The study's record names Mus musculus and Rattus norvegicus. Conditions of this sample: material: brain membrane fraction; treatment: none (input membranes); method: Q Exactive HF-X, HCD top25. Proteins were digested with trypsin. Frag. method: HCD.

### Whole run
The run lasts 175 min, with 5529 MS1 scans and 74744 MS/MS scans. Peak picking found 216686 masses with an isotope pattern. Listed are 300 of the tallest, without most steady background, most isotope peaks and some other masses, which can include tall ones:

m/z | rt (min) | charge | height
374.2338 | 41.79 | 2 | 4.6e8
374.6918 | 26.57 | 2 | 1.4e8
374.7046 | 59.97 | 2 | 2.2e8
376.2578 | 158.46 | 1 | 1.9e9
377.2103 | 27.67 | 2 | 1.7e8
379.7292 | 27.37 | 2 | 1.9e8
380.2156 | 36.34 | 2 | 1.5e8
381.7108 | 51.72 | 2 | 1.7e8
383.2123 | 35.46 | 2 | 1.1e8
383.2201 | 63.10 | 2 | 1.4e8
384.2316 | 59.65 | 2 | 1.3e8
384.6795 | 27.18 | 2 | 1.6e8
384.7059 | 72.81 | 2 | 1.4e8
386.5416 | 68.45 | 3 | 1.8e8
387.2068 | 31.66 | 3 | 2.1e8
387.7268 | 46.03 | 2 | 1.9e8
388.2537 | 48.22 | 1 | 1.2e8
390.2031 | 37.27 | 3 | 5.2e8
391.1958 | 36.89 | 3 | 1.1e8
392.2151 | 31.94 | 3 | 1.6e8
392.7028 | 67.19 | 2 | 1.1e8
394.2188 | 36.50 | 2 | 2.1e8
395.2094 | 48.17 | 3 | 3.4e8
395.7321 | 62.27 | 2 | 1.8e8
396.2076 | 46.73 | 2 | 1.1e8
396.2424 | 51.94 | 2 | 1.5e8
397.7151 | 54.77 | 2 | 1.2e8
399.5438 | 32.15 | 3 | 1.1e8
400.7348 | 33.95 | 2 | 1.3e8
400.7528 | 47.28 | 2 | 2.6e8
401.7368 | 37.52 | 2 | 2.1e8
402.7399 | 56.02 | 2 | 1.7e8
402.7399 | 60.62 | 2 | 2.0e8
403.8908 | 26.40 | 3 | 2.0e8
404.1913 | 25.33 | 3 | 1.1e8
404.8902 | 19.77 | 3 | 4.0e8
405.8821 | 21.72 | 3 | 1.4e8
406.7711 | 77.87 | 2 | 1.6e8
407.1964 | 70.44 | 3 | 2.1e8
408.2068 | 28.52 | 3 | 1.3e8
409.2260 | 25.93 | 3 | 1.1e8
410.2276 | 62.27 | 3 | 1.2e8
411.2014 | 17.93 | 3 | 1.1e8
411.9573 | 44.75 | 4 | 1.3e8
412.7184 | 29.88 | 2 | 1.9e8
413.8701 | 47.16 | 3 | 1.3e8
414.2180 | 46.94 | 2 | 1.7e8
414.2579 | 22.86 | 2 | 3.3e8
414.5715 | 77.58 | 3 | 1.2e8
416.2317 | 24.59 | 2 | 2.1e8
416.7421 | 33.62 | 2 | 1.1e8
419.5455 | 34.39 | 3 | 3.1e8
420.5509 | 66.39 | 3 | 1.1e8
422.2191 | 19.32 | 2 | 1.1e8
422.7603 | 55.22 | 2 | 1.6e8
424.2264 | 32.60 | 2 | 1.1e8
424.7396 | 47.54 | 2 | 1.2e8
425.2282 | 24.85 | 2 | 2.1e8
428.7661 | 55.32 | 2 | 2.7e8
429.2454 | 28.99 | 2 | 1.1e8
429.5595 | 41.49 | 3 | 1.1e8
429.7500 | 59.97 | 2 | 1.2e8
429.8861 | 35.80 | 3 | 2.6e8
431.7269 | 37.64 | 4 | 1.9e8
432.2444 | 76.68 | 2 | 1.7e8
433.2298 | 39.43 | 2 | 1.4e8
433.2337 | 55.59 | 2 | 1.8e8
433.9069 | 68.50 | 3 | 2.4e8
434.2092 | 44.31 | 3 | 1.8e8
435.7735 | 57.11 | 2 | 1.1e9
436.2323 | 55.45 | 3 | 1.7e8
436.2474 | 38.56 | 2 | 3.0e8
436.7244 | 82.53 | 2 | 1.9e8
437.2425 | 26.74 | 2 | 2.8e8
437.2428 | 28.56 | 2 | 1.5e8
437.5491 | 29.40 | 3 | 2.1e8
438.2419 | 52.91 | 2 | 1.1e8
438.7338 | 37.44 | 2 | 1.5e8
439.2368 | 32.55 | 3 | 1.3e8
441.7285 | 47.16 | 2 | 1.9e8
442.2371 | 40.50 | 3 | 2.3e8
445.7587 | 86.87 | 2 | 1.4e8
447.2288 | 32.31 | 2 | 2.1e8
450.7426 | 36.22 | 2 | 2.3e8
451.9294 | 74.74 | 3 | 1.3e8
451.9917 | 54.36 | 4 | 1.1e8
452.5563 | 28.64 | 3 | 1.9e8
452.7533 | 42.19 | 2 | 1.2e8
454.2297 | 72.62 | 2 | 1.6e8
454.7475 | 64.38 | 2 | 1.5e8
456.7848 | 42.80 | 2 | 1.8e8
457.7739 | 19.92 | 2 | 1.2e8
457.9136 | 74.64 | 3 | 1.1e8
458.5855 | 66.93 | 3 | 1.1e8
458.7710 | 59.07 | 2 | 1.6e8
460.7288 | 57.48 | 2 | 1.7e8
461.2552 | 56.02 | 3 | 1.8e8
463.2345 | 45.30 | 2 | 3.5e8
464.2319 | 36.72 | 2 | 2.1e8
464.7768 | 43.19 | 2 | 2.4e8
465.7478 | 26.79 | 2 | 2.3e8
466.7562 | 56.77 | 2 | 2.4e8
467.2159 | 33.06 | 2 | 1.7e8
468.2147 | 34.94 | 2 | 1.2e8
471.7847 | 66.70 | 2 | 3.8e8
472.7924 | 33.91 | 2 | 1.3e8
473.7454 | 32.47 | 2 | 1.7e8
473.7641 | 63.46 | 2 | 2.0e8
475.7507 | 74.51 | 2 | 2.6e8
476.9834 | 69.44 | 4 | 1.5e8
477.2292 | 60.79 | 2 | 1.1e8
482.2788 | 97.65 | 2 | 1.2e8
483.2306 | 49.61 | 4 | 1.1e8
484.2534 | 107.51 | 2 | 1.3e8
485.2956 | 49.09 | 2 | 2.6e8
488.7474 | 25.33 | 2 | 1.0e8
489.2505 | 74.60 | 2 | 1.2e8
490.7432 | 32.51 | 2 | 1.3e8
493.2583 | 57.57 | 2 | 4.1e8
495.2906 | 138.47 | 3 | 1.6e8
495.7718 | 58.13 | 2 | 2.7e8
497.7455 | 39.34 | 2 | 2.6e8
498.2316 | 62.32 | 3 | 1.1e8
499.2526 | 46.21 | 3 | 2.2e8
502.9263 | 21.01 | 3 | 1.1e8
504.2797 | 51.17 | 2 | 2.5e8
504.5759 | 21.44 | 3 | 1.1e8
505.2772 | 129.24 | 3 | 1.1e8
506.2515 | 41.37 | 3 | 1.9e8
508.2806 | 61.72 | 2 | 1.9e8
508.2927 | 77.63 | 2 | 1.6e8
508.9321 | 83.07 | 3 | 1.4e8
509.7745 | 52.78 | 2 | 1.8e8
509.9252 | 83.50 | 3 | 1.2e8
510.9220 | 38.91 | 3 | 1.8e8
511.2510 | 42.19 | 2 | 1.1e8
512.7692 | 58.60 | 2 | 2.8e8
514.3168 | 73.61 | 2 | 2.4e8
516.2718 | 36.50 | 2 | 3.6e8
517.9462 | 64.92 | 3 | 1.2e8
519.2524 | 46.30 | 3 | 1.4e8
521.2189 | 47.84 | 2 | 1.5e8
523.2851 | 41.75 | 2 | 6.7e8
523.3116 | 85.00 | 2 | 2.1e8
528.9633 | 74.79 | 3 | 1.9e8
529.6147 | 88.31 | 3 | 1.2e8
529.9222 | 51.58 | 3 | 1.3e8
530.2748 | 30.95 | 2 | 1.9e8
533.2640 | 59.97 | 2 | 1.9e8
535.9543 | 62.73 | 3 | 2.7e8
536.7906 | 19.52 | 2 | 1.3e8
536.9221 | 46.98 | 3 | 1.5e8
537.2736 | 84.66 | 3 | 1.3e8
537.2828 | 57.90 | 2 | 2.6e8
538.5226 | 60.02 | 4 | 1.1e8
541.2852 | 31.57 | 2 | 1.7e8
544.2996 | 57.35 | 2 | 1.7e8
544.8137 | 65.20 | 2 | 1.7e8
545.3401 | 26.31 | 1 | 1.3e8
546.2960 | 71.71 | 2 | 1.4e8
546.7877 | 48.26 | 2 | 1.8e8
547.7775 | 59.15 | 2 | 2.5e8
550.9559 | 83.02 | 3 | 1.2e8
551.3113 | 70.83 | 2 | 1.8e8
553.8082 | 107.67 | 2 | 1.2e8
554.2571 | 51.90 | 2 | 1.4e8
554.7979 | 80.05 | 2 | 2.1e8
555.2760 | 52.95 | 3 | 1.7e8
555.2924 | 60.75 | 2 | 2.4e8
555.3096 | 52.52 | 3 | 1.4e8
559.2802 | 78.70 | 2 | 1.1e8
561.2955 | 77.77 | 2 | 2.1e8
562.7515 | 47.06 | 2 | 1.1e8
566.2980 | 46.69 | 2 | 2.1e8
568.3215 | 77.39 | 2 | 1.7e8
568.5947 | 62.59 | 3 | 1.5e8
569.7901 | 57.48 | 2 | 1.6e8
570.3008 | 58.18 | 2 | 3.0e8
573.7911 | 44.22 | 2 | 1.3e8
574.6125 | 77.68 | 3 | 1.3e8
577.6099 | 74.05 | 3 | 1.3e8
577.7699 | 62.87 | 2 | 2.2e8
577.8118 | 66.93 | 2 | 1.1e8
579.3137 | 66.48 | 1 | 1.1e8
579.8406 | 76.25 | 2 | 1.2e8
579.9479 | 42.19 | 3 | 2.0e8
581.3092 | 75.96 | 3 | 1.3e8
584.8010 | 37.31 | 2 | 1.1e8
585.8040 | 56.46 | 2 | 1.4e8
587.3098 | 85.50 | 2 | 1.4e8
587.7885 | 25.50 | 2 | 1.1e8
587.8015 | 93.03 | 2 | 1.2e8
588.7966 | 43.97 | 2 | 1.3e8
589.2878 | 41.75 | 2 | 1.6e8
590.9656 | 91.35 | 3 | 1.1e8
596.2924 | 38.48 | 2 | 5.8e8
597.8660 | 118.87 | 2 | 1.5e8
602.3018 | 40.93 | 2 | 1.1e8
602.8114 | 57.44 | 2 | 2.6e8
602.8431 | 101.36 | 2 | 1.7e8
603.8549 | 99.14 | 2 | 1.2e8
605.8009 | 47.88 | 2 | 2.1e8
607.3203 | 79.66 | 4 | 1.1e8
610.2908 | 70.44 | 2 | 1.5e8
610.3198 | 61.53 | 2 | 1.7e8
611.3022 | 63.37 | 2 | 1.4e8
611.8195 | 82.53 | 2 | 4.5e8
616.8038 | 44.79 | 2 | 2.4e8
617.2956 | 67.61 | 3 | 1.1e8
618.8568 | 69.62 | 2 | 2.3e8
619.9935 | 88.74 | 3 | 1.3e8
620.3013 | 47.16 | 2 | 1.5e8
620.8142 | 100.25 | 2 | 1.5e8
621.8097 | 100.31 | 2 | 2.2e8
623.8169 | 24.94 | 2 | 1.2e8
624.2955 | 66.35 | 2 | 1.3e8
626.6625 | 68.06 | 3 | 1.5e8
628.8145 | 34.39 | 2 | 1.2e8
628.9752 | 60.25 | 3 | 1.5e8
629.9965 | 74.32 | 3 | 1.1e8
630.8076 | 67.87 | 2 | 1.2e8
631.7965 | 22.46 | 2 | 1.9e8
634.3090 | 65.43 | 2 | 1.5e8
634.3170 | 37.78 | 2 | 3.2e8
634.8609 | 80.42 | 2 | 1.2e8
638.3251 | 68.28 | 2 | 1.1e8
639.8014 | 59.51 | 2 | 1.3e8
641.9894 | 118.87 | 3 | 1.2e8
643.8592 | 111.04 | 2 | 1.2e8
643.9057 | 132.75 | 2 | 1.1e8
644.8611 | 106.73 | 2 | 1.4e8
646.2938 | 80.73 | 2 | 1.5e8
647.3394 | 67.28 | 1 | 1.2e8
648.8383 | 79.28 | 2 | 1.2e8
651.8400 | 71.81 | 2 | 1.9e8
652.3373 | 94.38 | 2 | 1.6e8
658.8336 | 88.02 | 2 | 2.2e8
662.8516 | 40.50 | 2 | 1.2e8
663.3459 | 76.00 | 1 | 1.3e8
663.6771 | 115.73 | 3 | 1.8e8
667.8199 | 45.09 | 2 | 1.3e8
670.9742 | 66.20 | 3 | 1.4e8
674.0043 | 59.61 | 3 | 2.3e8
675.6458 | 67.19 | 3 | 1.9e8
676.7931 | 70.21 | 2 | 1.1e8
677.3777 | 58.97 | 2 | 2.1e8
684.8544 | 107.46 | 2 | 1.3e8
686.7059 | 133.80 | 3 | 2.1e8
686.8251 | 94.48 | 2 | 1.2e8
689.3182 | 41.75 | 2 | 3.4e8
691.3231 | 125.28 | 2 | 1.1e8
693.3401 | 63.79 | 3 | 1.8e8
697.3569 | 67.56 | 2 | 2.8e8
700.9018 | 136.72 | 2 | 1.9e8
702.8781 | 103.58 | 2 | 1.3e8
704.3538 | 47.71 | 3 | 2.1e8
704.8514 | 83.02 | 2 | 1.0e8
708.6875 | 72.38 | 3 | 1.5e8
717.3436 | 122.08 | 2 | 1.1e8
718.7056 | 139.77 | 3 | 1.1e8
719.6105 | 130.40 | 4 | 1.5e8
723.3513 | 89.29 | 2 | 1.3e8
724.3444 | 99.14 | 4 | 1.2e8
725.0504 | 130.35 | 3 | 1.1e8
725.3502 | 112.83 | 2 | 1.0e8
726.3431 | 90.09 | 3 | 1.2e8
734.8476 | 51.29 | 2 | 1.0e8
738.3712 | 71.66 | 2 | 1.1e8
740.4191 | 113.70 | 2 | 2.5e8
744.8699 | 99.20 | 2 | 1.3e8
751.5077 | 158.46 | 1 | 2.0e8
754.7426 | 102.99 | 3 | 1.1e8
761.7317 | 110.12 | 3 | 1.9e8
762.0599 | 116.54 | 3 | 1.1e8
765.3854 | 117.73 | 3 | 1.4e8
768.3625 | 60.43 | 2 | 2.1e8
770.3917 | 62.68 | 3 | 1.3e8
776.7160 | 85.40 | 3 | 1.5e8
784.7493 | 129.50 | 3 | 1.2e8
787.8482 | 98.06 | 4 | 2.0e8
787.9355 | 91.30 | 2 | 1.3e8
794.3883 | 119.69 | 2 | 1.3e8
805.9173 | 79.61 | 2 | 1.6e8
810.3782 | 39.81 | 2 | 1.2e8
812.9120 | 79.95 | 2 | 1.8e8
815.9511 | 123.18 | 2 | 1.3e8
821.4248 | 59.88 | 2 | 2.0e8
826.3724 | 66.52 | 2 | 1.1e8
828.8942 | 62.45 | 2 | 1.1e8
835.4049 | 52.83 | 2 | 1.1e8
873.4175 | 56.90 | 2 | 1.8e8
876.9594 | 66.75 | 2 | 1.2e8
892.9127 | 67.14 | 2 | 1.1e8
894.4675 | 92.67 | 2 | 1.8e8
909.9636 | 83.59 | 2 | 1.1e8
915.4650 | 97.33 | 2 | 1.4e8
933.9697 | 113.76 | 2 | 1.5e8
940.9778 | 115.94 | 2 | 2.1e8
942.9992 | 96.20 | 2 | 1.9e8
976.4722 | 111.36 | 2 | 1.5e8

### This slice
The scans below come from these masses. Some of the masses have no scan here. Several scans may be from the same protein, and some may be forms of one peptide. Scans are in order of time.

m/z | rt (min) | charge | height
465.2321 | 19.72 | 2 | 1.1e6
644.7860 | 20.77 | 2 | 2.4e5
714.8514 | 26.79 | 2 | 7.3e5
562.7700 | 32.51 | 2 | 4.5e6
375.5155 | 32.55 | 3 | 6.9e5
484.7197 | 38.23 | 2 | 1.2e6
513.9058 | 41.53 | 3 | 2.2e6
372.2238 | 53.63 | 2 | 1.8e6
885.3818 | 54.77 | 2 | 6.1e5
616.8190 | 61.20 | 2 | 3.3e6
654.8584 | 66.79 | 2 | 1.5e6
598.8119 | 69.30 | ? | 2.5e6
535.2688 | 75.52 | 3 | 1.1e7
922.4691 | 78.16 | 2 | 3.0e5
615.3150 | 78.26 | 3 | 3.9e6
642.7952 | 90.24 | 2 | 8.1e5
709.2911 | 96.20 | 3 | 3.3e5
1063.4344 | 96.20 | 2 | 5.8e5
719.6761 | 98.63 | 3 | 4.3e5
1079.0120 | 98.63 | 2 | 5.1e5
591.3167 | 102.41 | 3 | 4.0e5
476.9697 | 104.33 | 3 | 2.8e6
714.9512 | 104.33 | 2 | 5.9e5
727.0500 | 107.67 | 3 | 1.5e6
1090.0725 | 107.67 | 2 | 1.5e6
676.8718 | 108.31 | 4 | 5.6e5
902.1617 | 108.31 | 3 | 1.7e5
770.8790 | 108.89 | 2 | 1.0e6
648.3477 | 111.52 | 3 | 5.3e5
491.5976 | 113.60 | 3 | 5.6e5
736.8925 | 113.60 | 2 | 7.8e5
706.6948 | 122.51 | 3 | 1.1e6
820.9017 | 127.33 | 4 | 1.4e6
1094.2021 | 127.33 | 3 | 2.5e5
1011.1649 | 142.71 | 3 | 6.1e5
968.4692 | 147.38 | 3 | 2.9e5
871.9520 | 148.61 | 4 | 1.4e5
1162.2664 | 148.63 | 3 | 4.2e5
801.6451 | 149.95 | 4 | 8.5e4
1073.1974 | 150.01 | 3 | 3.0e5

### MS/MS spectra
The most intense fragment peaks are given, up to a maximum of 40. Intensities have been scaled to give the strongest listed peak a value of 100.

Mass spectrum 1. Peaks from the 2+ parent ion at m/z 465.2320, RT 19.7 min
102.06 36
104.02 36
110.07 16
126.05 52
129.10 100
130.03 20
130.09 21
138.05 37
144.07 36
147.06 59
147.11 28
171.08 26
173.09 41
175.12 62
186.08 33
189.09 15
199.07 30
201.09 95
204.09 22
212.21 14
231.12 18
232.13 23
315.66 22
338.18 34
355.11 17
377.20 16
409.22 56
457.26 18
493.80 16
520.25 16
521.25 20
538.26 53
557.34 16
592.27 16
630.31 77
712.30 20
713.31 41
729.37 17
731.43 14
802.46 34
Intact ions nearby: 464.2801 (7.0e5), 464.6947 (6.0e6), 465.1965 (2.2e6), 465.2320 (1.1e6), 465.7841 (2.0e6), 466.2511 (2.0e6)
ID: AEVPEEQK
Estimated confidence: favoured, 80%
Marked peaks: 147.11 -> y1; 630.31 -> y5; 315.66 -> y5++; 729.37 -> y6; 201.09 -> b2; 129.10 -> y1-H2O; 130.09 -> y1-NH3; 173.09 -> a2; 102.06 -> imm. E

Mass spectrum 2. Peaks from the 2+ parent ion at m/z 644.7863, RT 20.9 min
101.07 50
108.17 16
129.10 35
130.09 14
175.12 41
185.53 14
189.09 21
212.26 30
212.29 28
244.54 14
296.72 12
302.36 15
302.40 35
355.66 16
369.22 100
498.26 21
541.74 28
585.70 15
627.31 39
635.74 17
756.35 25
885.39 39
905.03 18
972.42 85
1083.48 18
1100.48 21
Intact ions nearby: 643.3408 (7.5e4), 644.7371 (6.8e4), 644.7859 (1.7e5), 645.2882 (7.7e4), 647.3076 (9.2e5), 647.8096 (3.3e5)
ID: TSQSEEEEPPR
Estimated confidence: secure, 99%
Marked peaks: 175.12 -> y1; 369.22 -> y3; 498.26 -> y4; 627.31 -> y5; 756.35 -> y6; 885.39 -> y7; 972.42 -> y8; 1100.48 -> y9; 189.09 -> b2; 541.74 -> y9-H2O++; 101.07 -> imm. Q

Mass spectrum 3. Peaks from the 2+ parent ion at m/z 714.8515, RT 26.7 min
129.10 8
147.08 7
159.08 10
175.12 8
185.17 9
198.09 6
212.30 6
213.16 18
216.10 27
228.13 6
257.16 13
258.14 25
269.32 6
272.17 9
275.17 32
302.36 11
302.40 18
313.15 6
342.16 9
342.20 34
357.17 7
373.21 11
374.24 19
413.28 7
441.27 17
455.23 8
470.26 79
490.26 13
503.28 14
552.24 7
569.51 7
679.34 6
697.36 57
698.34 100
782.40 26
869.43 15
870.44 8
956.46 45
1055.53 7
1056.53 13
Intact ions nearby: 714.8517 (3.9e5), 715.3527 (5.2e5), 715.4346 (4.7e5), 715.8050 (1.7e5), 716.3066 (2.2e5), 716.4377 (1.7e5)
ID: GTSQVSSPSQPPEK
Estimated confidence: secure, 99%
Marked peaks: 373.21 -> y3; 470.26 -> y4; 782.40 -> y7; 869.43 -> y8; 956.46 -> y9; 1055.53 -> y10; 159.08 -> b2; 129.10 -> y1-H2O; 258.14 -> y2-H2O; 455.23 -> b5-H2O; 313.15 -> int. PSQ; 870.44 -> y8 isotope

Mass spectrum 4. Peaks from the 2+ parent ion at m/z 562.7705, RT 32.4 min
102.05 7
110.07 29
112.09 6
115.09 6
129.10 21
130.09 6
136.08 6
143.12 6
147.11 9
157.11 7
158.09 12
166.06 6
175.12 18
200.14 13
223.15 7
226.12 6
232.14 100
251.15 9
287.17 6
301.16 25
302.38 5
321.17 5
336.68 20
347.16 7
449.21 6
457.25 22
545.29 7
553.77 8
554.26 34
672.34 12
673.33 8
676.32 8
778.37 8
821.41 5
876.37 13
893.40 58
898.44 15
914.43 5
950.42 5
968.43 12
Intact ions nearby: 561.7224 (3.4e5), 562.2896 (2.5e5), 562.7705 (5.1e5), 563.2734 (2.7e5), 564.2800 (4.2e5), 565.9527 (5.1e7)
ID: RYELSEDGR
Estimated confidence: secure, 99%
Marked peaks: 175.12 -> y1; 232.14 -> y2; 347.16 -> y3; 676.32 -> y6; 968.43 -> y8; 449.21 -> b3; 778.37 -> b6; 893.40 -> b7; 950.42 -> b8; 157.11 -> y1-H2O; 158.09 -> y1-NH3; 876.37 -> b7-NH3; 553.77 -> p-H2O++; 554.26 -> p-NH3++; 102.05 -> imm. E; 112.09 -> imm. R-NH3; 136.08 -> imm. Y

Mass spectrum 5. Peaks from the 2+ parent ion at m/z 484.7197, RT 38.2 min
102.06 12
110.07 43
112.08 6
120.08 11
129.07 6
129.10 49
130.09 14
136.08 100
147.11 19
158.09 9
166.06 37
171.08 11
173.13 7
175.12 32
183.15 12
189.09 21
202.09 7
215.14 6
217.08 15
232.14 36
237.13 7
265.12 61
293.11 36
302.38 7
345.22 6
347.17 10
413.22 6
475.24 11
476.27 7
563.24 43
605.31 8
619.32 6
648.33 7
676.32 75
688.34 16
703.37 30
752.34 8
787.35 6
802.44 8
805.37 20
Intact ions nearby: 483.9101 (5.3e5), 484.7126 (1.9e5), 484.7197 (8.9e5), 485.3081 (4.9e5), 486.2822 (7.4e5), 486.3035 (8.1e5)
Relative to scan 4, the neutral mass is about 156.10 Da lighter. Shared peaks include that scan's y1, y2, y3 and y6. Shifted by that mass: that scan's b3 to 293.11 (b2 here).
ID: YELSEDGR
Estimated confidence: secure, 99%
Marked peaks: 175.12 -> y1; 232.14 -> y2; 347.17 -> y3; 563.24 -> y5; 676.32 -> y6; 805.37 -> y7; 293.11 -> b2; 158.09 -> y1-NH3; 787.35 -> y7-H2O; 265.12 -> a2; 189.09 -> int. SE-CO; 217.08 -> int. SE; 102.06 -> imm. E; 136.08 -> imm. Y

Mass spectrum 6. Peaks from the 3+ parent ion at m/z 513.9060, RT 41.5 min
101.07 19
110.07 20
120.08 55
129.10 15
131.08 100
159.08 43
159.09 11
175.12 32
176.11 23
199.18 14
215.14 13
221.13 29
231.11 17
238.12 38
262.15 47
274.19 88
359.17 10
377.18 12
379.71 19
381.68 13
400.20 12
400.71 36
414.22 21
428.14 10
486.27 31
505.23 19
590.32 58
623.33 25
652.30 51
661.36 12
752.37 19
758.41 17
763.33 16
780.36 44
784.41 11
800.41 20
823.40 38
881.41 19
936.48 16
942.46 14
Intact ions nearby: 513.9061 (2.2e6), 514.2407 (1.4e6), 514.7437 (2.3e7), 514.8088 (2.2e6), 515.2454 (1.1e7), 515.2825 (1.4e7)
ID: SADDNTLAEHPDVR
Estimated confidence: secure, 99%
Marked peaks: 175.12 -> y1; 274.19 -> y2; 486.27 -> y4; 623.33 -> y5; 752.37 -> y6; 823.40 -> y7; 936.48 -> y8; 159.08 -> b2; 131.08 -> a2; 110.07 -> imm. H
Looks chimeric with: FTQFQDSR/2 at m/z 514.74, with 262.15 -> y2; 377.18 -> b3; 505.23 -> y4; 652.30 -> b5; 780.36 -> y6; 881.41 -> y7

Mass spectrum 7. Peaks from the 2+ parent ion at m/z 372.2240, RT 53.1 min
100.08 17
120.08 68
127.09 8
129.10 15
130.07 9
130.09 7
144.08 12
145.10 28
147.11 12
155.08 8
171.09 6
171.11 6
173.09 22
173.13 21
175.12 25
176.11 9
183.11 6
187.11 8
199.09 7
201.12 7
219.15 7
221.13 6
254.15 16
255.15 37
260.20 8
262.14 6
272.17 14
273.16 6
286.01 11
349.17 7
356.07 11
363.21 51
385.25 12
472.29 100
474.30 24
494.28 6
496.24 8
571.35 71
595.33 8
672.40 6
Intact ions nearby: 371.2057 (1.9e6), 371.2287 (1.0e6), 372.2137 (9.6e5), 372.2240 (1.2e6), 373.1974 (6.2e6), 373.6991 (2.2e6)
ID: ISASLPR
Estimated confidence: probable, 90%
Marked peaks: 175.12 -> y1; 385.25 -> y3; 201.12 -> b2; 255.15 -> y2-NH3; 183.11 -> b2-H2O; 254.15 -> b3-H2O; 173.13 -> a2

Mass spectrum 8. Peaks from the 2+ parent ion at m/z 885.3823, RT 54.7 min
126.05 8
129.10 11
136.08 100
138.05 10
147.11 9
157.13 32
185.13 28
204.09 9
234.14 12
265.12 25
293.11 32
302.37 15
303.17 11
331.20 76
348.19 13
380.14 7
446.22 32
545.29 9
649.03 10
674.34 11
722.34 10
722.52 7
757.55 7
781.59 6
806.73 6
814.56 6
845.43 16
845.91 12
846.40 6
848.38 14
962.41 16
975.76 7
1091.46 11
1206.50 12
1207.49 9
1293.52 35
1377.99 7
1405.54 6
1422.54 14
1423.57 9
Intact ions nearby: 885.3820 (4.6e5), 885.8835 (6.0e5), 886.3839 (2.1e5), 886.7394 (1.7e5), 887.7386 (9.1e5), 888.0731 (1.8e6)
ID: ALYESDENC(pam)EVDPSK
Estimated confidence: probable, 90%
Marked peaks: 147.11 -> y1; 234.14 -> y2; 331.20 -> y3; 446.22 -> y4; 545.29 -> y5; 674.34 -> y6; 848.38 -> y7; 962.41 -> y8; 1091.46 -> y9; 1206.50 -> y10; 1293.52 -> y11; 1422.54 -> y12; 185.13 -> b2; 348.19 -> b3; 129.10 -> y1-H2O; 1405.54 -> y12-NH3; 157.13 -> a2; 265.12 -> int. YE-CO; 293.11 -> int. YE; 380.14 -> int. YES; 136.08 -> imm. Y; 1207.49 -> y10 isotope

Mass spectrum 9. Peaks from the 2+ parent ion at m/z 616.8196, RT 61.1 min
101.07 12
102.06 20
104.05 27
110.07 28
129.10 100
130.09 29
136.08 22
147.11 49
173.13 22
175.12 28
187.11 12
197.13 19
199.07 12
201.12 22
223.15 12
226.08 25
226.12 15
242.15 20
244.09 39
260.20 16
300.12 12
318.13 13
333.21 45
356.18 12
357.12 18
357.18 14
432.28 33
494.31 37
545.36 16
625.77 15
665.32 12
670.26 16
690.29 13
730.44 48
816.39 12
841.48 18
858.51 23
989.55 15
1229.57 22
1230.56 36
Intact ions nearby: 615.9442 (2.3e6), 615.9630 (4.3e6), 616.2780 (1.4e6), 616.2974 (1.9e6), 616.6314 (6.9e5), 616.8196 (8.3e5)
ID: ENMQNAIVSVK
Estimated confidence: secure, 99%
Marked peaks: 147.11 -> y1; 333.21 -> y3; 432.28 -> y4; 545.36 -> y5; 730.44 -> y7; 858.51 -> y8; 989.55 -> y9; 244.09 -> b2; 129.10 -> y1-H2O; 130.09 -> y1-NH3; 841.48 -> y8-NH3; 226.08 -> b2-H2O; 357.12 -> b3-H2O; 670.26 -> b6-H2O; 102.06 -> a1; 187.11 -> int. VS; 101.07 -> imm. Q; 104.05 -> imm. M

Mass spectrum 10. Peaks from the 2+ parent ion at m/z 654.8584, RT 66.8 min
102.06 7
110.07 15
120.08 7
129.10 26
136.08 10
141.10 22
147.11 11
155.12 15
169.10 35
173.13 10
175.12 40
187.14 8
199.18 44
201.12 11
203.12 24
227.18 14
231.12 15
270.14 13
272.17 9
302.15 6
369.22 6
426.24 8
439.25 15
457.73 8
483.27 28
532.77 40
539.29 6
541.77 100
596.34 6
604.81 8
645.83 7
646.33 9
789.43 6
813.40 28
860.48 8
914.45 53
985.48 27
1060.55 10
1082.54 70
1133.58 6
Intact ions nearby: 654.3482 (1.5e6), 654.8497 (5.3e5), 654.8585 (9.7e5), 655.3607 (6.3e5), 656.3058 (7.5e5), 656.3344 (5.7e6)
ID: ILPATC(cam)GLGGPPR
Estimated confidence: secure, 99%
Marked peaks: 175.12 -> y1; 272.17 -> y2; 369.22 -> y3; 426.24 -> y4; 483.27 -> y5; 596.34 -> y6; 813.40 -> y8; 914.45 -> y9; 457.73 -> y9++; 985.48 -> y10; 1082.54 -> y11; 541.77 -> y11++; 227.18 -> b2; 532.77 -> y11-H2O++; 199.18 -> a2; 141.10 -> int. PA-CO; 169.10 -> int. PA; 270.14 -> int. PAT

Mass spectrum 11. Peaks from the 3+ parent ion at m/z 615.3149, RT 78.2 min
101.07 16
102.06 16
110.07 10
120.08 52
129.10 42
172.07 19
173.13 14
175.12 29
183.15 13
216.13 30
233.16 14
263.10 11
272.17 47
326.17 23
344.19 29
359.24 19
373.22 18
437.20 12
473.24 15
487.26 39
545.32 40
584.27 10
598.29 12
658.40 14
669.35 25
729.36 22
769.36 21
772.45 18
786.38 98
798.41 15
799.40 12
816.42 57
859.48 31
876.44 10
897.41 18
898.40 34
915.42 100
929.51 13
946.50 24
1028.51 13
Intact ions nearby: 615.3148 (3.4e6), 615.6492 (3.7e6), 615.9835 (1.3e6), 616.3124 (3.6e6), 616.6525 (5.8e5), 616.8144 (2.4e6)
ID: SKQPLDFIEGNQNTPR
Estimated confidence: secure, 99%
Marked peaks: 175.12 -> y1; 272.17 -> y2; 373.22 -> y3; 487.26 -> y4; 729.36 -> y6; 786.38 -> y7; 915.42 -> y8; 1028.51 -> y9; 216.13 -> b2; 344.19 -> b3; 669.35 -> b6; 816.42 -> b7; 929.51 -> b8; 598.29 -> y5-NH3; 769.36 -> y7-NH3; 897.41 -> y8-H2O; 898.40 -> y8-NH3; 798.41 -> b7-H2O; 799.40 -> b7-NH3; 263.10 -> int. DF; 326.17 -> int. PLD; 473.24 -> int. PLDF; 101.07 -> imm. Q; 102.06 -> imm. E; 120.08 -> imm. F
Looks chimeric with: GNNSSNIWALR/2 at m/z 616.31, with 172.07 -> b2; 359.24 -> y3; 545.32 -> y4; 658.40 -> y5; 772.45 -> y6; 859.48 -> y7; 946.50 -> y8

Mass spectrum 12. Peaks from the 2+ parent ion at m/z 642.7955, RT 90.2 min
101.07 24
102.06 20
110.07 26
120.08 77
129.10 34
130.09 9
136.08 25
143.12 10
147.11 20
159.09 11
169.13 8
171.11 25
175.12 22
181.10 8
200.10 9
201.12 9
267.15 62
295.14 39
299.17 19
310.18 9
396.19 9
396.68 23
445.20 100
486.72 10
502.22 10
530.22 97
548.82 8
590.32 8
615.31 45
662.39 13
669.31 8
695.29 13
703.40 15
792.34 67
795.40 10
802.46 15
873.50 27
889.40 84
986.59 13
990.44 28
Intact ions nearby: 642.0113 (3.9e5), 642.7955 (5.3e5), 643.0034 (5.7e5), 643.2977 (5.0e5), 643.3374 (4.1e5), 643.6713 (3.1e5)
ID: FFTPPSC(cam)WSR
Estimated confidence: secure, 99%
Marked peaks: 175.12 -> y1; 695.29 -> y5; 792.34 -> y6; 396.68 -> y6++; 889.40 -> y7; 445.20 -> y7++; 990.44 -> y8; 295.14 -> b2; 396.19 -> b3; 486.72 -> y8-H2O++; 267.15 -> a2; 120.08 -> imm. F; 159.09 -> imm. W
Looks chimeric with: VAQLAVINSLEK/2 at m/z 642.88, with 147.11 -> y1; 171.11 -> b2; 299.17 -> b3; 590.32 -> y5; 703.40 -> y6; 802.46 -> y7; 873.50 -> y8; 986.59 -> y9

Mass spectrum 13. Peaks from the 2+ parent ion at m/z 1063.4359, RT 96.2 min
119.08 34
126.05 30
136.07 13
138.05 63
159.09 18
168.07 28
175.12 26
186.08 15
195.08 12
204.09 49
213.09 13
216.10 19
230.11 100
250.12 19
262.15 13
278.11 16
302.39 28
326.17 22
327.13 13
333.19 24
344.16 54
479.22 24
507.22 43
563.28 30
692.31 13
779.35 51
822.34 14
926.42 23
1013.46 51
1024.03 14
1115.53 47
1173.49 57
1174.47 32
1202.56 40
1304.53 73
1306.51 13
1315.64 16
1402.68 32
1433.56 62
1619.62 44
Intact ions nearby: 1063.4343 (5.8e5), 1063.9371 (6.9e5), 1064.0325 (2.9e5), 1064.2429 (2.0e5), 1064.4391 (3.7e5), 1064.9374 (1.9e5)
ID: TQNYWEMC(cam)SFSETEASR
Estimated confidence: secure, 99%
Marked peaks: 175.12 -> y1; 262.15 -> y2; 333.19 -> y3; 563.28 -> y5; 779.35 -> y7; 926.42 -> y8; 1013.46 -> y9; 1173.49 -> y10; 1304.53 -> y11; 1433.56 -> y12; 230.11 -> b2; 344.16 -> b3; 507.22 -> b4; 822.34 -> b6; 213.09 -> b2-NH3; 327.13 -> b3-NH3; 479.22 -> a4; 250.12 -> int. NY-CO; 278.11 -> int. NY; 136.07 -> imm. Y; 159.09 -> imm. W; 1174.47 -> y10 isotope

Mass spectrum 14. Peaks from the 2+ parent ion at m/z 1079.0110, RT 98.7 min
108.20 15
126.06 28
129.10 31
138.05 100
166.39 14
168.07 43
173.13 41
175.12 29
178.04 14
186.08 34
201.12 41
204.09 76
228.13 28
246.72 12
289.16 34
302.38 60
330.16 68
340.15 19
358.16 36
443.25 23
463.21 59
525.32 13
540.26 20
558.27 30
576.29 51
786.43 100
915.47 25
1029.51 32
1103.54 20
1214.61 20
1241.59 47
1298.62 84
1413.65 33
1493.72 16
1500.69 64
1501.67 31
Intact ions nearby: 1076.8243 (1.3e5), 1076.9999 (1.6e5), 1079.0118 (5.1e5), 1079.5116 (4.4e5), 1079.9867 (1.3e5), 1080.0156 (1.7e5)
ID: SIELDVSDGPDNEPILC(pam)NR
Estimated confidence: probable, 90%
Marked peaks: 175.12 -> y1; 289.16 -> y2; 463.21 -> y3; 576.29 -> y4; 786.43 -> y6; 915.47 -> y7; 1029.51 -> y8; 1241.59 -> y10; 1298.62 -> y11; 1413.65 -> y12; 1500.69 -> y13; 201.12 -> b2; 330.16 -> b3; 443.25 -> b4; 558.27 -> b5; 540.26 -> b5-H2O; 173.13 -> a2; 340.15 -> int. ELD-H2O; 358.16 -> int. ELD

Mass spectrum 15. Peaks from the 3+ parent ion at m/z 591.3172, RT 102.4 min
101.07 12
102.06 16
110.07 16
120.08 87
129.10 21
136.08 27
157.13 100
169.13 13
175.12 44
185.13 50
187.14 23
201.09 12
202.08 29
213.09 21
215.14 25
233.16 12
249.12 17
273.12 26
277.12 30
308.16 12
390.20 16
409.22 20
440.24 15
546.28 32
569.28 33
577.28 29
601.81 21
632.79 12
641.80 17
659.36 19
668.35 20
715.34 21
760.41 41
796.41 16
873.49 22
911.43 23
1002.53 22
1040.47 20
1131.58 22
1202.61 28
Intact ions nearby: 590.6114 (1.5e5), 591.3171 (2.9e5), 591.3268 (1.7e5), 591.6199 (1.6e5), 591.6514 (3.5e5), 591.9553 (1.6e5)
ID: ALNSALAEEITLHYAR
Estimated confidence: secure, 99%
Marked peaks: 175.12 -> y1; 409.22 -> y3; 546.28 -> y4; 659.36 -> y5; 760.41 -> y6; 873.49 -> y7; 1002.53 -> y8; 1131.58 -> y9; 1202.61 -> y10; 601.81 -> y10++; 185.13 -> b2; 157.13 -> a2; 187.14 -> int. IT-CO; 201.09 -> int. AE; 202.08 -> int. NS; 215.14 -> int. IT; 273.12 -> int. NSA; 102.06 -> imm. E; 110.07 -> imm. H; 136.08 -> imm. Y
Looks chimeric with: ETIFELEDQVEQHR/3 at m/z 591.62, with 440.24 -> y3; 569.28 -> y4; 668.35 -> y5; 796.41 -> y6; 911.43 -> y7; 1040.47 -> y8

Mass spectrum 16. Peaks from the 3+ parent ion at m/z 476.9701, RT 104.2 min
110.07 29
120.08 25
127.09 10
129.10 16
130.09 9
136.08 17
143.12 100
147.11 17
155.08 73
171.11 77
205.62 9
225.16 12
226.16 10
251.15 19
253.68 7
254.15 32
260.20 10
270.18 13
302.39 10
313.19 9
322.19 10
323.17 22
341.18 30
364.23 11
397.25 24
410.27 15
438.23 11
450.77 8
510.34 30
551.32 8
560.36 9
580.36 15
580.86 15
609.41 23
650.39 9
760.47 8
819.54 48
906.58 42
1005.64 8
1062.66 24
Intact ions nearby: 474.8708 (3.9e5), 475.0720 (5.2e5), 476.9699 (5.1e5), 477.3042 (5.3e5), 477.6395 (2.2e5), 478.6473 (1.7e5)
ID: GIVPGVSPLVLHIK
Estimated confidence: secure, 99%
Marked peaks: 147.11 -> y1; 260.20 -> y2; 397.25 -> y3; 510.34 -> y4; 609.41 -> y5; 819.54 -> y7; 410.27 -> y7++; 906.58 -> y8; 1005.64 -> y9; 1062.66 -> y10; 580.36 -> y11++; 171.11 -> b2; 270.18 -> b3; 129.10 -> y1-H2O; 130.09 -> y1-NH3; 143.12 -> a2; 127.09 -> int. PG-CO; 155.08 -> int. PG; 251.15 -> int. LH; 254.15 -> int. VPG; 341.18 -> int. PGVS; 364.23 -> int. LHI; 438.23 -> int. PGVSP; 551.32 -> int. PGVSPL; 560.36 -> int. PLVLH; 110.07 -> imm. H; 580.86 -> y11++ isotope

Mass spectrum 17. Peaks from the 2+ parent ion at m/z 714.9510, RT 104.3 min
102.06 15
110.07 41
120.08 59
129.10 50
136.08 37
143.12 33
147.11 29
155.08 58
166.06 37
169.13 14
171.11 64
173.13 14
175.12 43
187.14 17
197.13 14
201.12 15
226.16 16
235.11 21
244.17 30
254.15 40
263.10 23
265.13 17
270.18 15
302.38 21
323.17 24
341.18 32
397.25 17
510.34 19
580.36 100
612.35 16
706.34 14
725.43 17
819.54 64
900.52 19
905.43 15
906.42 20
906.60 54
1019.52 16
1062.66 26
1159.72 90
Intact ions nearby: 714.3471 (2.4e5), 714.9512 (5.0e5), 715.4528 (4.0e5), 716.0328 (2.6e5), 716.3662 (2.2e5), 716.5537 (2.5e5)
The same neutral mass as scan 16, in a different charge state and at about the same time. The peaks in common include that scan's b2, b3, y1, y3, y4, y7, y10 and y11++.
ID: GIVPGVSPLVLHIK
Estimated confidence: secure, 99%
Marked peaks: 147.11 -> y1; 397.25 -> y3; 510.34 -> y4; 819.54 -> y7; 1062.66 -> y10; 1159.72 -> y11; 580.36 -> y11++; 171.11 -> b2; 270.18 -> b3; 129.10 -> y1-H2O; 143.12 -> a2; 155.08 -> int. PG; 169.13 -> int. VP-CO; 197.13 -> int. VP; 254.15 -> int. VPG; 341.18 -> int. PGVS; 110.07 -> imm. H

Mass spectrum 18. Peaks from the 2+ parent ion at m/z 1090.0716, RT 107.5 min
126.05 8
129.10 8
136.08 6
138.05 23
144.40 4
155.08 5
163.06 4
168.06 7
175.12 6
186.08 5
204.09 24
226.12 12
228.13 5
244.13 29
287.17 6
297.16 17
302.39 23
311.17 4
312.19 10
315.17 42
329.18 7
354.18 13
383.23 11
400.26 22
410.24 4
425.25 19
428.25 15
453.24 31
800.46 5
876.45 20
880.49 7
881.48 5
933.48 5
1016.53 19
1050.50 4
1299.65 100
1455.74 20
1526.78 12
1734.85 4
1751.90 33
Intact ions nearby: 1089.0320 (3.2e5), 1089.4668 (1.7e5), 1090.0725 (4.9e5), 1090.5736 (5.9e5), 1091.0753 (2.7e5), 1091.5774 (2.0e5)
ID: SGVALPGAAGVPADSEAGLLEAAR
Estimated confidence: probable, 90%
Marked peaks: 175.12 -> y1; 800.46 -> y8; 1016.53 -> y10; 1299.65 -> y13; 1455.74 -> y15; 1526.78 -> y16; 1751.90 -> y19; 876.45 -> y19++; 244.13 -> b3; 315.17 -> b4; 428.25 -> b5; 880.49 -> b11; 1734.85 -> y19-NH3; 226.12 -> b3-H2O; 297.16 -> b4-H2O; 410.24 -> b5-H2O; 287.17 -> a4; 400.26 -> a5; 155.08 -> int. PG; 228.13 -> int. GVA; 354.18 -> int. PGAAG; 453.24 -> int. PGAAGV; 881.48 -> b11 isotope

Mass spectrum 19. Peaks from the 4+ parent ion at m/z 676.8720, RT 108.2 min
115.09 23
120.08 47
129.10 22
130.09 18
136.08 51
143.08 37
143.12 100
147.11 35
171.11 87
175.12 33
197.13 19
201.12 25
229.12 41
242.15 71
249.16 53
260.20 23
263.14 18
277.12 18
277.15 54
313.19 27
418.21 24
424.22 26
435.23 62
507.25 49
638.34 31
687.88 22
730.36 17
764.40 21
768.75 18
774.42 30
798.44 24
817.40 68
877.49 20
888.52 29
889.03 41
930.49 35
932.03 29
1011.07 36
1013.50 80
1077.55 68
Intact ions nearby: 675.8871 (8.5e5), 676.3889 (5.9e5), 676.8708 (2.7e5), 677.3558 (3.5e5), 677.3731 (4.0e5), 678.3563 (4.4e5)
ID: AVAAAGGGEGTSPTHALGILTDRDLILK
Estimated confidence: probable, 90%
Marked peaks: 147.11 -> y1; 260.20 -> y2; 888.52 -> y16++; 932.03 -> y17++; 1011.07 -> y19++; 774.42 -> y23+++; 171.11 -> b2; 242.15 -> b3; 313.19 -> b4; 129.10 -> y1-H2O; 130.09 -> y1-NH3; 143.12 -> a2; 889.03 -> y16++ isotope
Looks chimeric with: IYFLSTEDLPR/2 at m/z 677.36, with 175.12 -> y1; 277.15 -> b2; 424.22 -> b3; 730.36 -> y6; 817.40 -> y7; 930.49 -> y8; 1077.55 -> y9

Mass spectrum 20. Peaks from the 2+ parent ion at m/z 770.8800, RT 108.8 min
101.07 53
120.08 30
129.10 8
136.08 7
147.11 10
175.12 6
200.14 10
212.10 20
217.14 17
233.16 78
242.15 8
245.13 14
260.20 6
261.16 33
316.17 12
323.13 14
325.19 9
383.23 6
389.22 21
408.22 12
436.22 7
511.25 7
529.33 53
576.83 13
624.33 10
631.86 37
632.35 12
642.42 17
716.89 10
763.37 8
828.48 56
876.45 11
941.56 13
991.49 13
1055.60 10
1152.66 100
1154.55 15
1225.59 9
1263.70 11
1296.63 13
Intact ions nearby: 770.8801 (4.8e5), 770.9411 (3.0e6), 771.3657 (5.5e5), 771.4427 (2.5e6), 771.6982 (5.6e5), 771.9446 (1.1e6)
ID: MLAAYDLMIQESR
Estimated confidence: secure, 99%
Marked peaks: 175.12 -> y1; 763.37 -> y6; 876.45 -> y7; 991.49 -> y8; 1154.55 -> y9; 1225.59 -> y10; 1296.63 -> y11; 245.13 -> b2; 316.17 -> b3; 217.14 -> a2; 101.07 -> imm. Q; 136.08 -> imm. Y

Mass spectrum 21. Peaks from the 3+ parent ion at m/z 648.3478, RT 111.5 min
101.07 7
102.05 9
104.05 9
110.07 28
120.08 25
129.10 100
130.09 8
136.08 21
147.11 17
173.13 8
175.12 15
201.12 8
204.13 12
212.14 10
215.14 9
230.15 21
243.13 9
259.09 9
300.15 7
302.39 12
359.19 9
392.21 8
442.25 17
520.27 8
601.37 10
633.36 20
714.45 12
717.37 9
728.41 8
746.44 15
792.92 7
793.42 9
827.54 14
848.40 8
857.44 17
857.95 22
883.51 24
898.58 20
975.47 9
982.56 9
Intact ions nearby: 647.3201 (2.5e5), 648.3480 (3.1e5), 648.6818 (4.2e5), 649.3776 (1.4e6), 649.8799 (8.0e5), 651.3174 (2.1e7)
ID: TKEEMASALVHILQSTGK
Estimated confidence: secure, 99%
Marked peaks: 147.11 -> y1; 204.13 -> y2; 392.21 -> y4; 520.27 -> y5; 633.36 -> y6; 746.44 -> y7; 883.51 -> y8; 442.25 -> y8++; 982.56 -> y9; 728.41 -> y14++; 792.92 -> y15++; 857.44 -> y16++; 230.15 -> b2; 359.19 -> b3; 129.10 -> y1-H2O; 130.09 -> y1-NH3; 212.14 -> b2-H2O; 259.09 -> int. EE; 101.07 -> imm. Q; 102.05 -> imm. E; 104.05 -> imm. M; 110.07 -> imm. H; 793.42 -> y15++ isotope; 857.95 -> y16++ isotope

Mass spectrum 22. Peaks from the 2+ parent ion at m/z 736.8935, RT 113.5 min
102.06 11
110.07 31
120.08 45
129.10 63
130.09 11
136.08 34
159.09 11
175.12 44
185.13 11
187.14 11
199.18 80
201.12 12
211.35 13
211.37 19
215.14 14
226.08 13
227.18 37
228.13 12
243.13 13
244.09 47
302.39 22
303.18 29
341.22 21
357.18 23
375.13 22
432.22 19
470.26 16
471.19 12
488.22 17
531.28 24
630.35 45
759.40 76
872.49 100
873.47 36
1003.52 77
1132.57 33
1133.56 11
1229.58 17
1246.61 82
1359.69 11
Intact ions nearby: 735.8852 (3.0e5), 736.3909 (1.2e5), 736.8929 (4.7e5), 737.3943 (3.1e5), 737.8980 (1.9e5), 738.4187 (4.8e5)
ID: ILNEMLEVVEQR
Estimated confidence: secure, 99%
Marked peaks: 175.12 -> y1; 303.18 -> y2; 432.22 -> y3; 531.28 -> y4; 630.35 -> y5; 759.40 -> y6; 872.49 -> y7; 1003.52 -> y8; 1132.57 -> y9; 1246.61 -> y10; 1359.69 -> y11; 227.18 -> b2; 341.22 -> b3; 470.26 -> b4; 1229.58 -> y10-NH3; 199.18 -> a2; 215.14 -> int. LE-CO; 226.08 -> int. NE-H2O; 228.13 -> int. LN; 243.13 -> int. LE; 244.09 -> int. NE; 357.18 -> int. LNE; 375.13 -> int. NEM; 488.22 -> int. LNEM; 102.06 -> imm. E

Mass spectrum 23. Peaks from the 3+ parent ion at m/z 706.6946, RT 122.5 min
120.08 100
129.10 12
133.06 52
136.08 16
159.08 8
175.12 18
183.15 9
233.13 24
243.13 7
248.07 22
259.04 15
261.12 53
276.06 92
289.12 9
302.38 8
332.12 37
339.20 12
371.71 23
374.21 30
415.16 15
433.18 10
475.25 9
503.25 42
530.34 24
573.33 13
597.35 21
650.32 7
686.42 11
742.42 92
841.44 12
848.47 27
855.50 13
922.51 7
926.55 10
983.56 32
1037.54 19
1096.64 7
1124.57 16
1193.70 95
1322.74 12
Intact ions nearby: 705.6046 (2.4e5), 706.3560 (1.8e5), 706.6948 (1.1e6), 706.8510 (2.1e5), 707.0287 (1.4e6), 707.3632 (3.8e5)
ID: DC(cam)FPYLEPLGAIPDVQKR
Estimated confidence: secure, 99%
Marked peaks: 175.12 -> y1; 530.34 -> y4; 742.42 -> y6; 371.71 -> y6++; 855.50 -> y7; 926.55 -> y8; 983.56 -> y9; 1096.64 -> y10; 1193.70 -> y11; 597.35 -> y11++; 1322.74 -> y12; 848.47 -> y15++; 276.06 -> b2; 248.07 -> a2; 233.13 -> int. PY-CO; 243.13 -> int. LE; 261.12 -> int. PY; 339.20 -> int. PLGA; 374.21 -> int. PYL; 503.25 -> int. PYLE; 120.08 -> imm. F; 136.08 -> imm. Y

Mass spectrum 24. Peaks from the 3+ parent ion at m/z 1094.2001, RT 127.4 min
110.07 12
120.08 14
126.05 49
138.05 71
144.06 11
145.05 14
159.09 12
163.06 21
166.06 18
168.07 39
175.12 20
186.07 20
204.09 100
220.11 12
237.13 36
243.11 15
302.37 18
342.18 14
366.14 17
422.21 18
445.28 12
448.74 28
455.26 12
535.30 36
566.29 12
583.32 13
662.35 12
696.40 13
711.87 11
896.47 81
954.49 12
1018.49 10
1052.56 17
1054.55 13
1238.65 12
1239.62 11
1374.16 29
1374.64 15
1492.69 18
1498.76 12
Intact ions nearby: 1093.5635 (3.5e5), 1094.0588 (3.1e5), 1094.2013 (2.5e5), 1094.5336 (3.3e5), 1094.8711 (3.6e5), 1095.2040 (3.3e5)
ID: VHGQLPLYGMTIEESEEEWGVPHC(cam)LTLR
Estimated confidence: probable, 90%
Marked peaks: 175.12 -> y1; 896.47 -> y7; 448.74 -> y7++; 1052.56 -> y9; 1238.65 -> y10; 237.13 -> b2; 422.21 -> b4; 535.30 -> b5; 110.07 -> imm. H; 159.09 -> imm. W

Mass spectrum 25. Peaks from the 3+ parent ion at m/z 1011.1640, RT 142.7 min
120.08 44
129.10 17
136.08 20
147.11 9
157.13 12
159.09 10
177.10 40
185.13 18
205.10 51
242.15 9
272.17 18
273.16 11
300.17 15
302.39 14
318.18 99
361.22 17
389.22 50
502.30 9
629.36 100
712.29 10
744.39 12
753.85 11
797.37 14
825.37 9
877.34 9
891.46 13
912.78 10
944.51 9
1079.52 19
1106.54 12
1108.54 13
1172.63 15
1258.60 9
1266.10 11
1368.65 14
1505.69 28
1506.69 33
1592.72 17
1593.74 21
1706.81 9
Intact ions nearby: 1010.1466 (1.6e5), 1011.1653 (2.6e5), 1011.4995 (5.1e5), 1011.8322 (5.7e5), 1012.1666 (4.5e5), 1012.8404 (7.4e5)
ID: GFLAIDGFTQYLLSPEC(cam)DIFDPEQKK
Estimated confidence: probable, 90%
Marked peaks: 147.11 -> y1; 629.36 -> y5; 744.39 -> y6; 891.46 -> y7; 1505.69 -> y12; 1592.72 -> y13; 205.10 -> b2; 318.18 -> b3; 389.22 -> b4; 502.30 -> b5; 129.10 -> y1-H2O; 300.17 -> b3-H2O; 177.10 -> a2; 361.22 -> a4; 157.13 -> int. LA-CO; 185.13 -> int. LA; 120.08 -> imm. F; 136.08 -> imm. Y; 1506.69 -> y12 isotope; 1593.74 -> y13 isotope

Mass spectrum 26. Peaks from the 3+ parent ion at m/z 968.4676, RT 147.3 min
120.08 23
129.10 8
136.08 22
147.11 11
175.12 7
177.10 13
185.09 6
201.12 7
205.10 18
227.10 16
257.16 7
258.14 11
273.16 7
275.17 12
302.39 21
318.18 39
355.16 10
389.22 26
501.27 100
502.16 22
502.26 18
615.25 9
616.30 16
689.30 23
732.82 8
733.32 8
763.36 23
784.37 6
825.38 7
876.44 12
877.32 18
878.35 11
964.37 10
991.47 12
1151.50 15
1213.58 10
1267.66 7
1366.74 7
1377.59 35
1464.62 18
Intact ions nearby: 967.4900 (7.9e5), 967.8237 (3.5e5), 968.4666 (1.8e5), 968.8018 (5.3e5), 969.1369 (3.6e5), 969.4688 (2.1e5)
Compared with scan 25, the neutral mass is about 128.09 Da lighter. Recurring here: that scan's b2, b3, b4 and y1. Shifted by that mass: that scan's y5 to 501.27 (y4 here), y6 to 616.30 (y5 here), y7 to 763.36 (y6 here), y12 to 1377.59 (y11 here), y13 to 1464.62 (y12 here).
ID: GFLAIDGFTQYLLSPEC(cam)DIFDPEQK
Estimated confidence: secure, 99%
Marked peaks: 147.11 -> y1; 275.17 -> y2; 501.27 -> y4; 616.30 -> y5; 763.36 -> y6; 876.44 -> y7; 991.47 -> y8; 1151.50 -> y9; 1377.59 -> y11; 689.30 -> y11++; 1464.62 -> y12; 732.82 -> y12++; 205.10 -> b2; 318.18 -> b3; 389.22 -> b4; 1213.58 -> b11; 129.10 -> y1-H2O; 257.16 -> y2-H2O; 258.14 -> y2-NH3; 177.10 -> a2; 185.09 -> int. SP; 201.12 -> int. LS; 227.10 -> int. PE; 355.16 -> int. PEQ; 502.16 -> int. PEC(cam)D; 615.25 -> int. PEC(cam)DI; 120.08 -> imm. F; 136.08 -> imm. Y; 502.26 -> y4 isotope; 733.32 -> y12++ isotope

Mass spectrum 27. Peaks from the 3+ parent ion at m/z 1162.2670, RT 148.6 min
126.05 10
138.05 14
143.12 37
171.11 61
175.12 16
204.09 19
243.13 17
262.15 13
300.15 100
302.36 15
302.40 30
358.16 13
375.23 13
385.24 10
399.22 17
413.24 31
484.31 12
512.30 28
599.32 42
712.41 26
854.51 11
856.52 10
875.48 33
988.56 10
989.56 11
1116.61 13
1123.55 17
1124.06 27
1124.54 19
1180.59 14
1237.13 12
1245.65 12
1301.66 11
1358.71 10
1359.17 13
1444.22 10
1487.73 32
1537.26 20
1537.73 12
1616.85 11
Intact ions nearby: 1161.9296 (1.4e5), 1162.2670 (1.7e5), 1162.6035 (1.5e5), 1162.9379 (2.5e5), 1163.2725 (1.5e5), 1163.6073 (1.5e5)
ID: GLEIVSGLDELLGEDTIDQELEQLYLSHLSR
Estimated confidence: secure, 99%
Marked peaks: 175.12 -> y1; 262.15 -> y2; 375.23 -> y3; 712.41 -> y6; 875.48 -> y7; 988.56 -> y8; 1116.61 -> y9; 1245.65 -> y10; 1358.71 -> y11; 1123.55 -> y19++; 171.11 -> b2; 300.15 -> b3; 413.24 -> b4; 512.30 -> b5; 599.32 -> b6; 143.12 -> a2; 385.24 -> a4; 484.31 -> a5; 243.13 -> int. LE; 358.16 -> int. LDE; 989.56 -> y8 isotope; 1124.06 -> y19++ isotope

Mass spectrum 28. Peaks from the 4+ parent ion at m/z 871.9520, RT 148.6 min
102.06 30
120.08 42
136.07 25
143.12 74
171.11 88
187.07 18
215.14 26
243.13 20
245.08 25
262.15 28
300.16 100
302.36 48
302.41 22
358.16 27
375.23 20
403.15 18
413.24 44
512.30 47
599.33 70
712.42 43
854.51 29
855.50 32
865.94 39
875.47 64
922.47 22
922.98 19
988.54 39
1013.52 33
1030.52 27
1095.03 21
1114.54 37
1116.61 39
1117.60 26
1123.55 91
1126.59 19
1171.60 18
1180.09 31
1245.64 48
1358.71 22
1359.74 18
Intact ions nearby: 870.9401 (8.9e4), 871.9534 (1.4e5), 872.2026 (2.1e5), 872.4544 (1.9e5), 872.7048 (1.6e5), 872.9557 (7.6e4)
The same neutral mass as scan 27, in a different charge state and at about the same time. Shared peaks include that scan's y3, y6, y7, y8, y9, y10, y11 and y19++.
ID: GLEIVSGLDELLGEDTIDQELEQLYLSHLSR
Estimated confidence: secure, 99%
Marked peaks: 262.15 -> y2; 375.23 -> y3; 712.42 -> y6; 875.47 -> y7; 988.54 -> y8; 1116.61 -> y9; 1245.64 -> y10; 1358.71 -> y11; 865.94 -> y14++; 922.47 -> y15++; 1030.52 -> y17++; 1095.03 -> y18++; 1123.55 -> y19++; 1180.09 -> y20++; 171.11 -> b2; 300.16 -> b3; 413.24 -> b4; 512.30 -> b5; 599.33 -> b6; 1013.52 -> b10; 1126.59 -> b11; 1114.54 -> y19-H2O++; 1171.60 -> y20-NH3++; 143.12 -> a2; 187.07 -> int. GE; 215.14 -> int. TI; 243.13 -> int. LE; 245.08 -> int. DE; 358.16 -> int. LDE; 403.15 -> int. GEDT; 102.06 -> imm. E; 136.07 -> imm. Y; 922.98 -> y15++ isotope; 1117.60 -> y9 isotope; 1359.74 -> y11 isotope

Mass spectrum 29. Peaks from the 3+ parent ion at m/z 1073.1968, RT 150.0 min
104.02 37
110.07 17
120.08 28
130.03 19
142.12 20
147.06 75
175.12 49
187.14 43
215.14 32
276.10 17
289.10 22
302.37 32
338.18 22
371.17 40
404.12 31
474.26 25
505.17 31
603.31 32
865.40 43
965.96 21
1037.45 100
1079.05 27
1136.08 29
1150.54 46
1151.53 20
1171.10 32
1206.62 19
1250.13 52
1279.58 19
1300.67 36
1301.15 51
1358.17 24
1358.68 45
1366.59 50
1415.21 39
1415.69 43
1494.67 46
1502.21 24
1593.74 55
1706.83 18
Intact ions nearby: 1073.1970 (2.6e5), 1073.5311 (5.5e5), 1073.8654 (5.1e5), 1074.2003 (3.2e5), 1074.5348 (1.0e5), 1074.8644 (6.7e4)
ID: LTC(pam)NDTSAALLISHIVQSEIGDFDEALDR
Estimated confidence: probable, 90%
Marked peaks: 175.12 -> y1; 474.26 -> y4; 603.31 -> y5; 865.40 -> y7; 1037.45 -> y9; 1150.54 -> y10; 1279.58 -> y11; 1366.59 -> y12; 1494.67 -> y13; 1593.74 -> y14; 1706.83 -> y15; 965.96 -> y17++; 1079.05 -> y19++; 1171.10 -> y21++; 1206.62 -> y22++; 1250.13 -> y23++; 1300.67 -> y24++; 1358.17 -> y25++; 1415.21 -> y26++; 1502.21 -> y27++; 215.14 -> b2; 371.17 -> b3-H2O; 187.14 -> a2; 276.10 -> int. TC(pam); 289.10 -> int. C(pam)N; 338.18 -> int. ISH; 404.12 -> int. C(pam)ND; 505.17 -> int. TC(pam)ND; 110.07 -> imm. H; 120.08 -> imm. F; 1151.53 -> y10 isotope; 1301.15 -> y24++ isotope; 1358.68 -> y25++ isotope; 1415.69 -> y26++ isotope

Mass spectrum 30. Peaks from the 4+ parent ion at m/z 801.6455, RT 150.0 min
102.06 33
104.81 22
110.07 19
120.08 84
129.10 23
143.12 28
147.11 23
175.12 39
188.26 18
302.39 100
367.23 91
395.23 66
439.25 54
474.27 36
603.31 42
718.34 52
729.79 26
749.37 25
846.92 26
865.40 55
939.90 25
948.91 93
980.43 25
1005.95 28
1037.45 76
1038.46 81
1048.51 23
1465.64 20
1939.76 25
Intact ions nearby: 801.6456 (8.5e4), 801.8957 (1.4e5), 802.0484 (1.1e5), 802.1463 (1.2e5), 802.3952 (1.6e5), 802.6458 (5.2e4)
Relative to scan 29, the neutral mass is about 14.02 Da lighter. Shared peaks include scan 29's y1, y4, y5, y7 and y9.
ID: LTC(cam)NDTSAALLISHIVQSEIGDFDEALDR
Estimated confidence: probable, 90%
Marked peaks: 175.12 -> y1; 474.27 -> y4; 603.31 -> y5; 718.34 -> y6; 865.40 -> y7; 980.43 -> y8; 1037.45 -> y9; 749.37 -> b14++; 846.92 -> b16-NH3++; 102.06 -> imm. E; 110.07 -> imm. H; 120.08 -> imm. F; 1038.46 -> y9 isotope

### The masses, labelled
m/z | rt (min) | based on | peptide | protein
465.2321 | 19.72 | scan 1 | AEVPEEQK (uncertain) | Mical3, if the peptide is right
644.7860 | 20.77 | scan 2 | TSQSEEEEPPR | Mical3
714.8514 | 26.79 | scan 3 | GTSQVSSPSQPPEK | Mical3
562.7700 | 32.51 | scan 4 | RYELSEDGR | Plcl1
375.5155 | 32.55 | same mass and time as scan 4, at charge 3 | RYELSEDGR | Plcl1
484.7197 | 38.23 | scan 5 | YELSEDGR | Plcl1
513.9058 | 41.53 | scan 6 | SADDNTLAEHPDVR | Ppp1r3f
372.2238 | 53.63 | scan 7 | ISASLPR | -
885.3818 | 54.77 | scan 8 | ALYESDENC(pam)EVDPSK | Dab2ip
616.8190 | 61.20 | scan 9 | ENMQNAIVSVK | Plcl1
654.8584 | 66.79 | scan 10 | ILPATC(cam)GLGGPPR | Ppp1r3f
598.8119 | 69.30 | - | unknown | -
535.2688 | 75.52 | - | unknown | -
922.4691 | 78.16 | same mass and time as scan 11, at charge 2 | SKQPLDFIEGNQNTPR | Plcl1
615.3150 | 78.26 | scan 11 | SKQPLDFIEGNQNTPR | Plcl1
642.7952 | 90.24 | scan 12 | FFTPPSC(cam)WSR | Mical3
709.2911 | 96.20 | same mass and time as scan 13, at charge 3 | TQNYWEMC(cam)SFSETEASR | Plcl1
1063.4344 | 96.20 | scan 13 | TQNYWEMC(cam)SFSETEASR | Plcl1
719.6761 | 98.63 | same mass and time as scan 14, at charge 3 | SIELDVSDGPDNEPILC(pam)NR | Plcl1
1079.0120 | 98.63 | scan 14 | SIELDVSDGPDNEPILC(pam)NR | Plcl1
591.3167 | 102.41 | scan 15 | ALNSALAEEITLHYAR | Ppp1r3f
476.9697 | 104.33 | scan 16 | GIVPGVSPLVLHIK | Plcl1
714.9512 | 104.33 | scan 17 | GIVPGVSPLVLHIK | Plcl1
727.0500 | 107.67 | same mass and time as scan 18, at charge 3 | SGVALPGAAGVPADSEAGLLEAAR | Plcl1
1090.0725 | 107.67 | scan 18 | SGVALPGAAGVPADSEAGLLEAAR | Plcl1
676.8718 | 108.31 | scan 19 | AVAAAGGGEGTSPTHALGILTDRDLILK | Ppp1r3f
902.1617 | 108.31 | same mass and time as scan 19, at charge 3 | AVAAAGGGEGTSPTHALGILTDRDLILK | Ppp1r3f
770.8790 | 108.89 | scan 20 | MLAAYDLMIQESR | Plcl1
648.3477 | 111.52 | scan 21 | TKEEMASALVHILQSTGK | Dab2ip
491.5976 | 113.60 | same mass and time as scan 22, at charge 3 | ILNEMLEVVEQR | Mical3
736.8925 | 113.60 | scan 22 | ILNEMLEVVEQR | Mical3
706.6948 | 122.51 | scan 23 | DC(cam)FPYLEPLGAIPDVQKR | Plcl1
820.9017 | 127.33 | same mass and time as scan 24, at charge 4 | VHGQLPLYGMTIEESEEEWGVPHC(cam)LTLR | Farp1
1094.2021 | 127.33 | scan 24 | VHGQLPLYGMTIEESEEEWGVPHC(cam)LTLR | Farp1
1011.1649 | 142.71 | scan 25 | GFLAIDGFTQYLLSPEC(cam)DIFDPEQKK | Plcl1
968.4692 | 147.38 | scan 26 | GFLAIDGFTQYLLSPEC(cam)DIFDPEQK | Plcl1
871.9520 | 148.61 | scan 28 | GLEIVSGLDELLGEDTIDQELEQLYLSHLSR | Ppp1r3f
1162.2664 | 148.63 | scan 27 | GLEIVSGLDELLGEDTIDQELEQLYLSHLSR | Ppp1r3f
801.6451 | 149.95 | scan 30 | LTC(cam)NDTSAALLISHIVQSEIGDFDEALDR | Farp1
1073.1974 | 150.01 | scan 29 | LTC(pam)NDTSAALLISHIVQSEIGDFDEALDR | Farp1

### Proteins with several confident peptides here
- Scans 2, 3, 12 and 22: 4 peptides of [F-actin]-monooxygenase MICAL3 (Mical3, Q8CJ19). These scans cover residues 684-694, 1148-1161, 1543-1552 and 1947-1958 of its 1993 residues. Scan 1 may belong here too.
- Scans 4, 5, 9, 11, 13, 14, 16, 17, 18, 20, 23, 25 and 26: 12 peptides of Inactive phospholipase C-like protein 1 (Plcl1, Q3USB7). These scans cover residues 48-71, 226-241, 360-368, 371-396, 442-460, 607-623, 714-727, 903-913 and 950-980 of its 1096 residues.
- Scans 6, 10, 15, 19, 27 and 28: 5 peptides of Protein phosphatase 1 regulatory subunit 3F (Ppp1r3f, Q9JIG4). These scans cover residues 344-357, 414-426, 475-505, 508-535 and 542-557 of its 799 residues.
- Scans 8 and 21: 2 peptides of Disabled homolog 2-interacting protein (Dab2ip, Q3UHC7). These scans cover residues 371-388 and 444-458 of its 1189 residues.
- Scans 24, 29 and 30: 2 peptides of FERM, ARHGEF and pleckstrin domain-containing protein 1 (Farp1, F8VPU2). These scans cover residues 149-177 and 804-831 of its 1048 residues.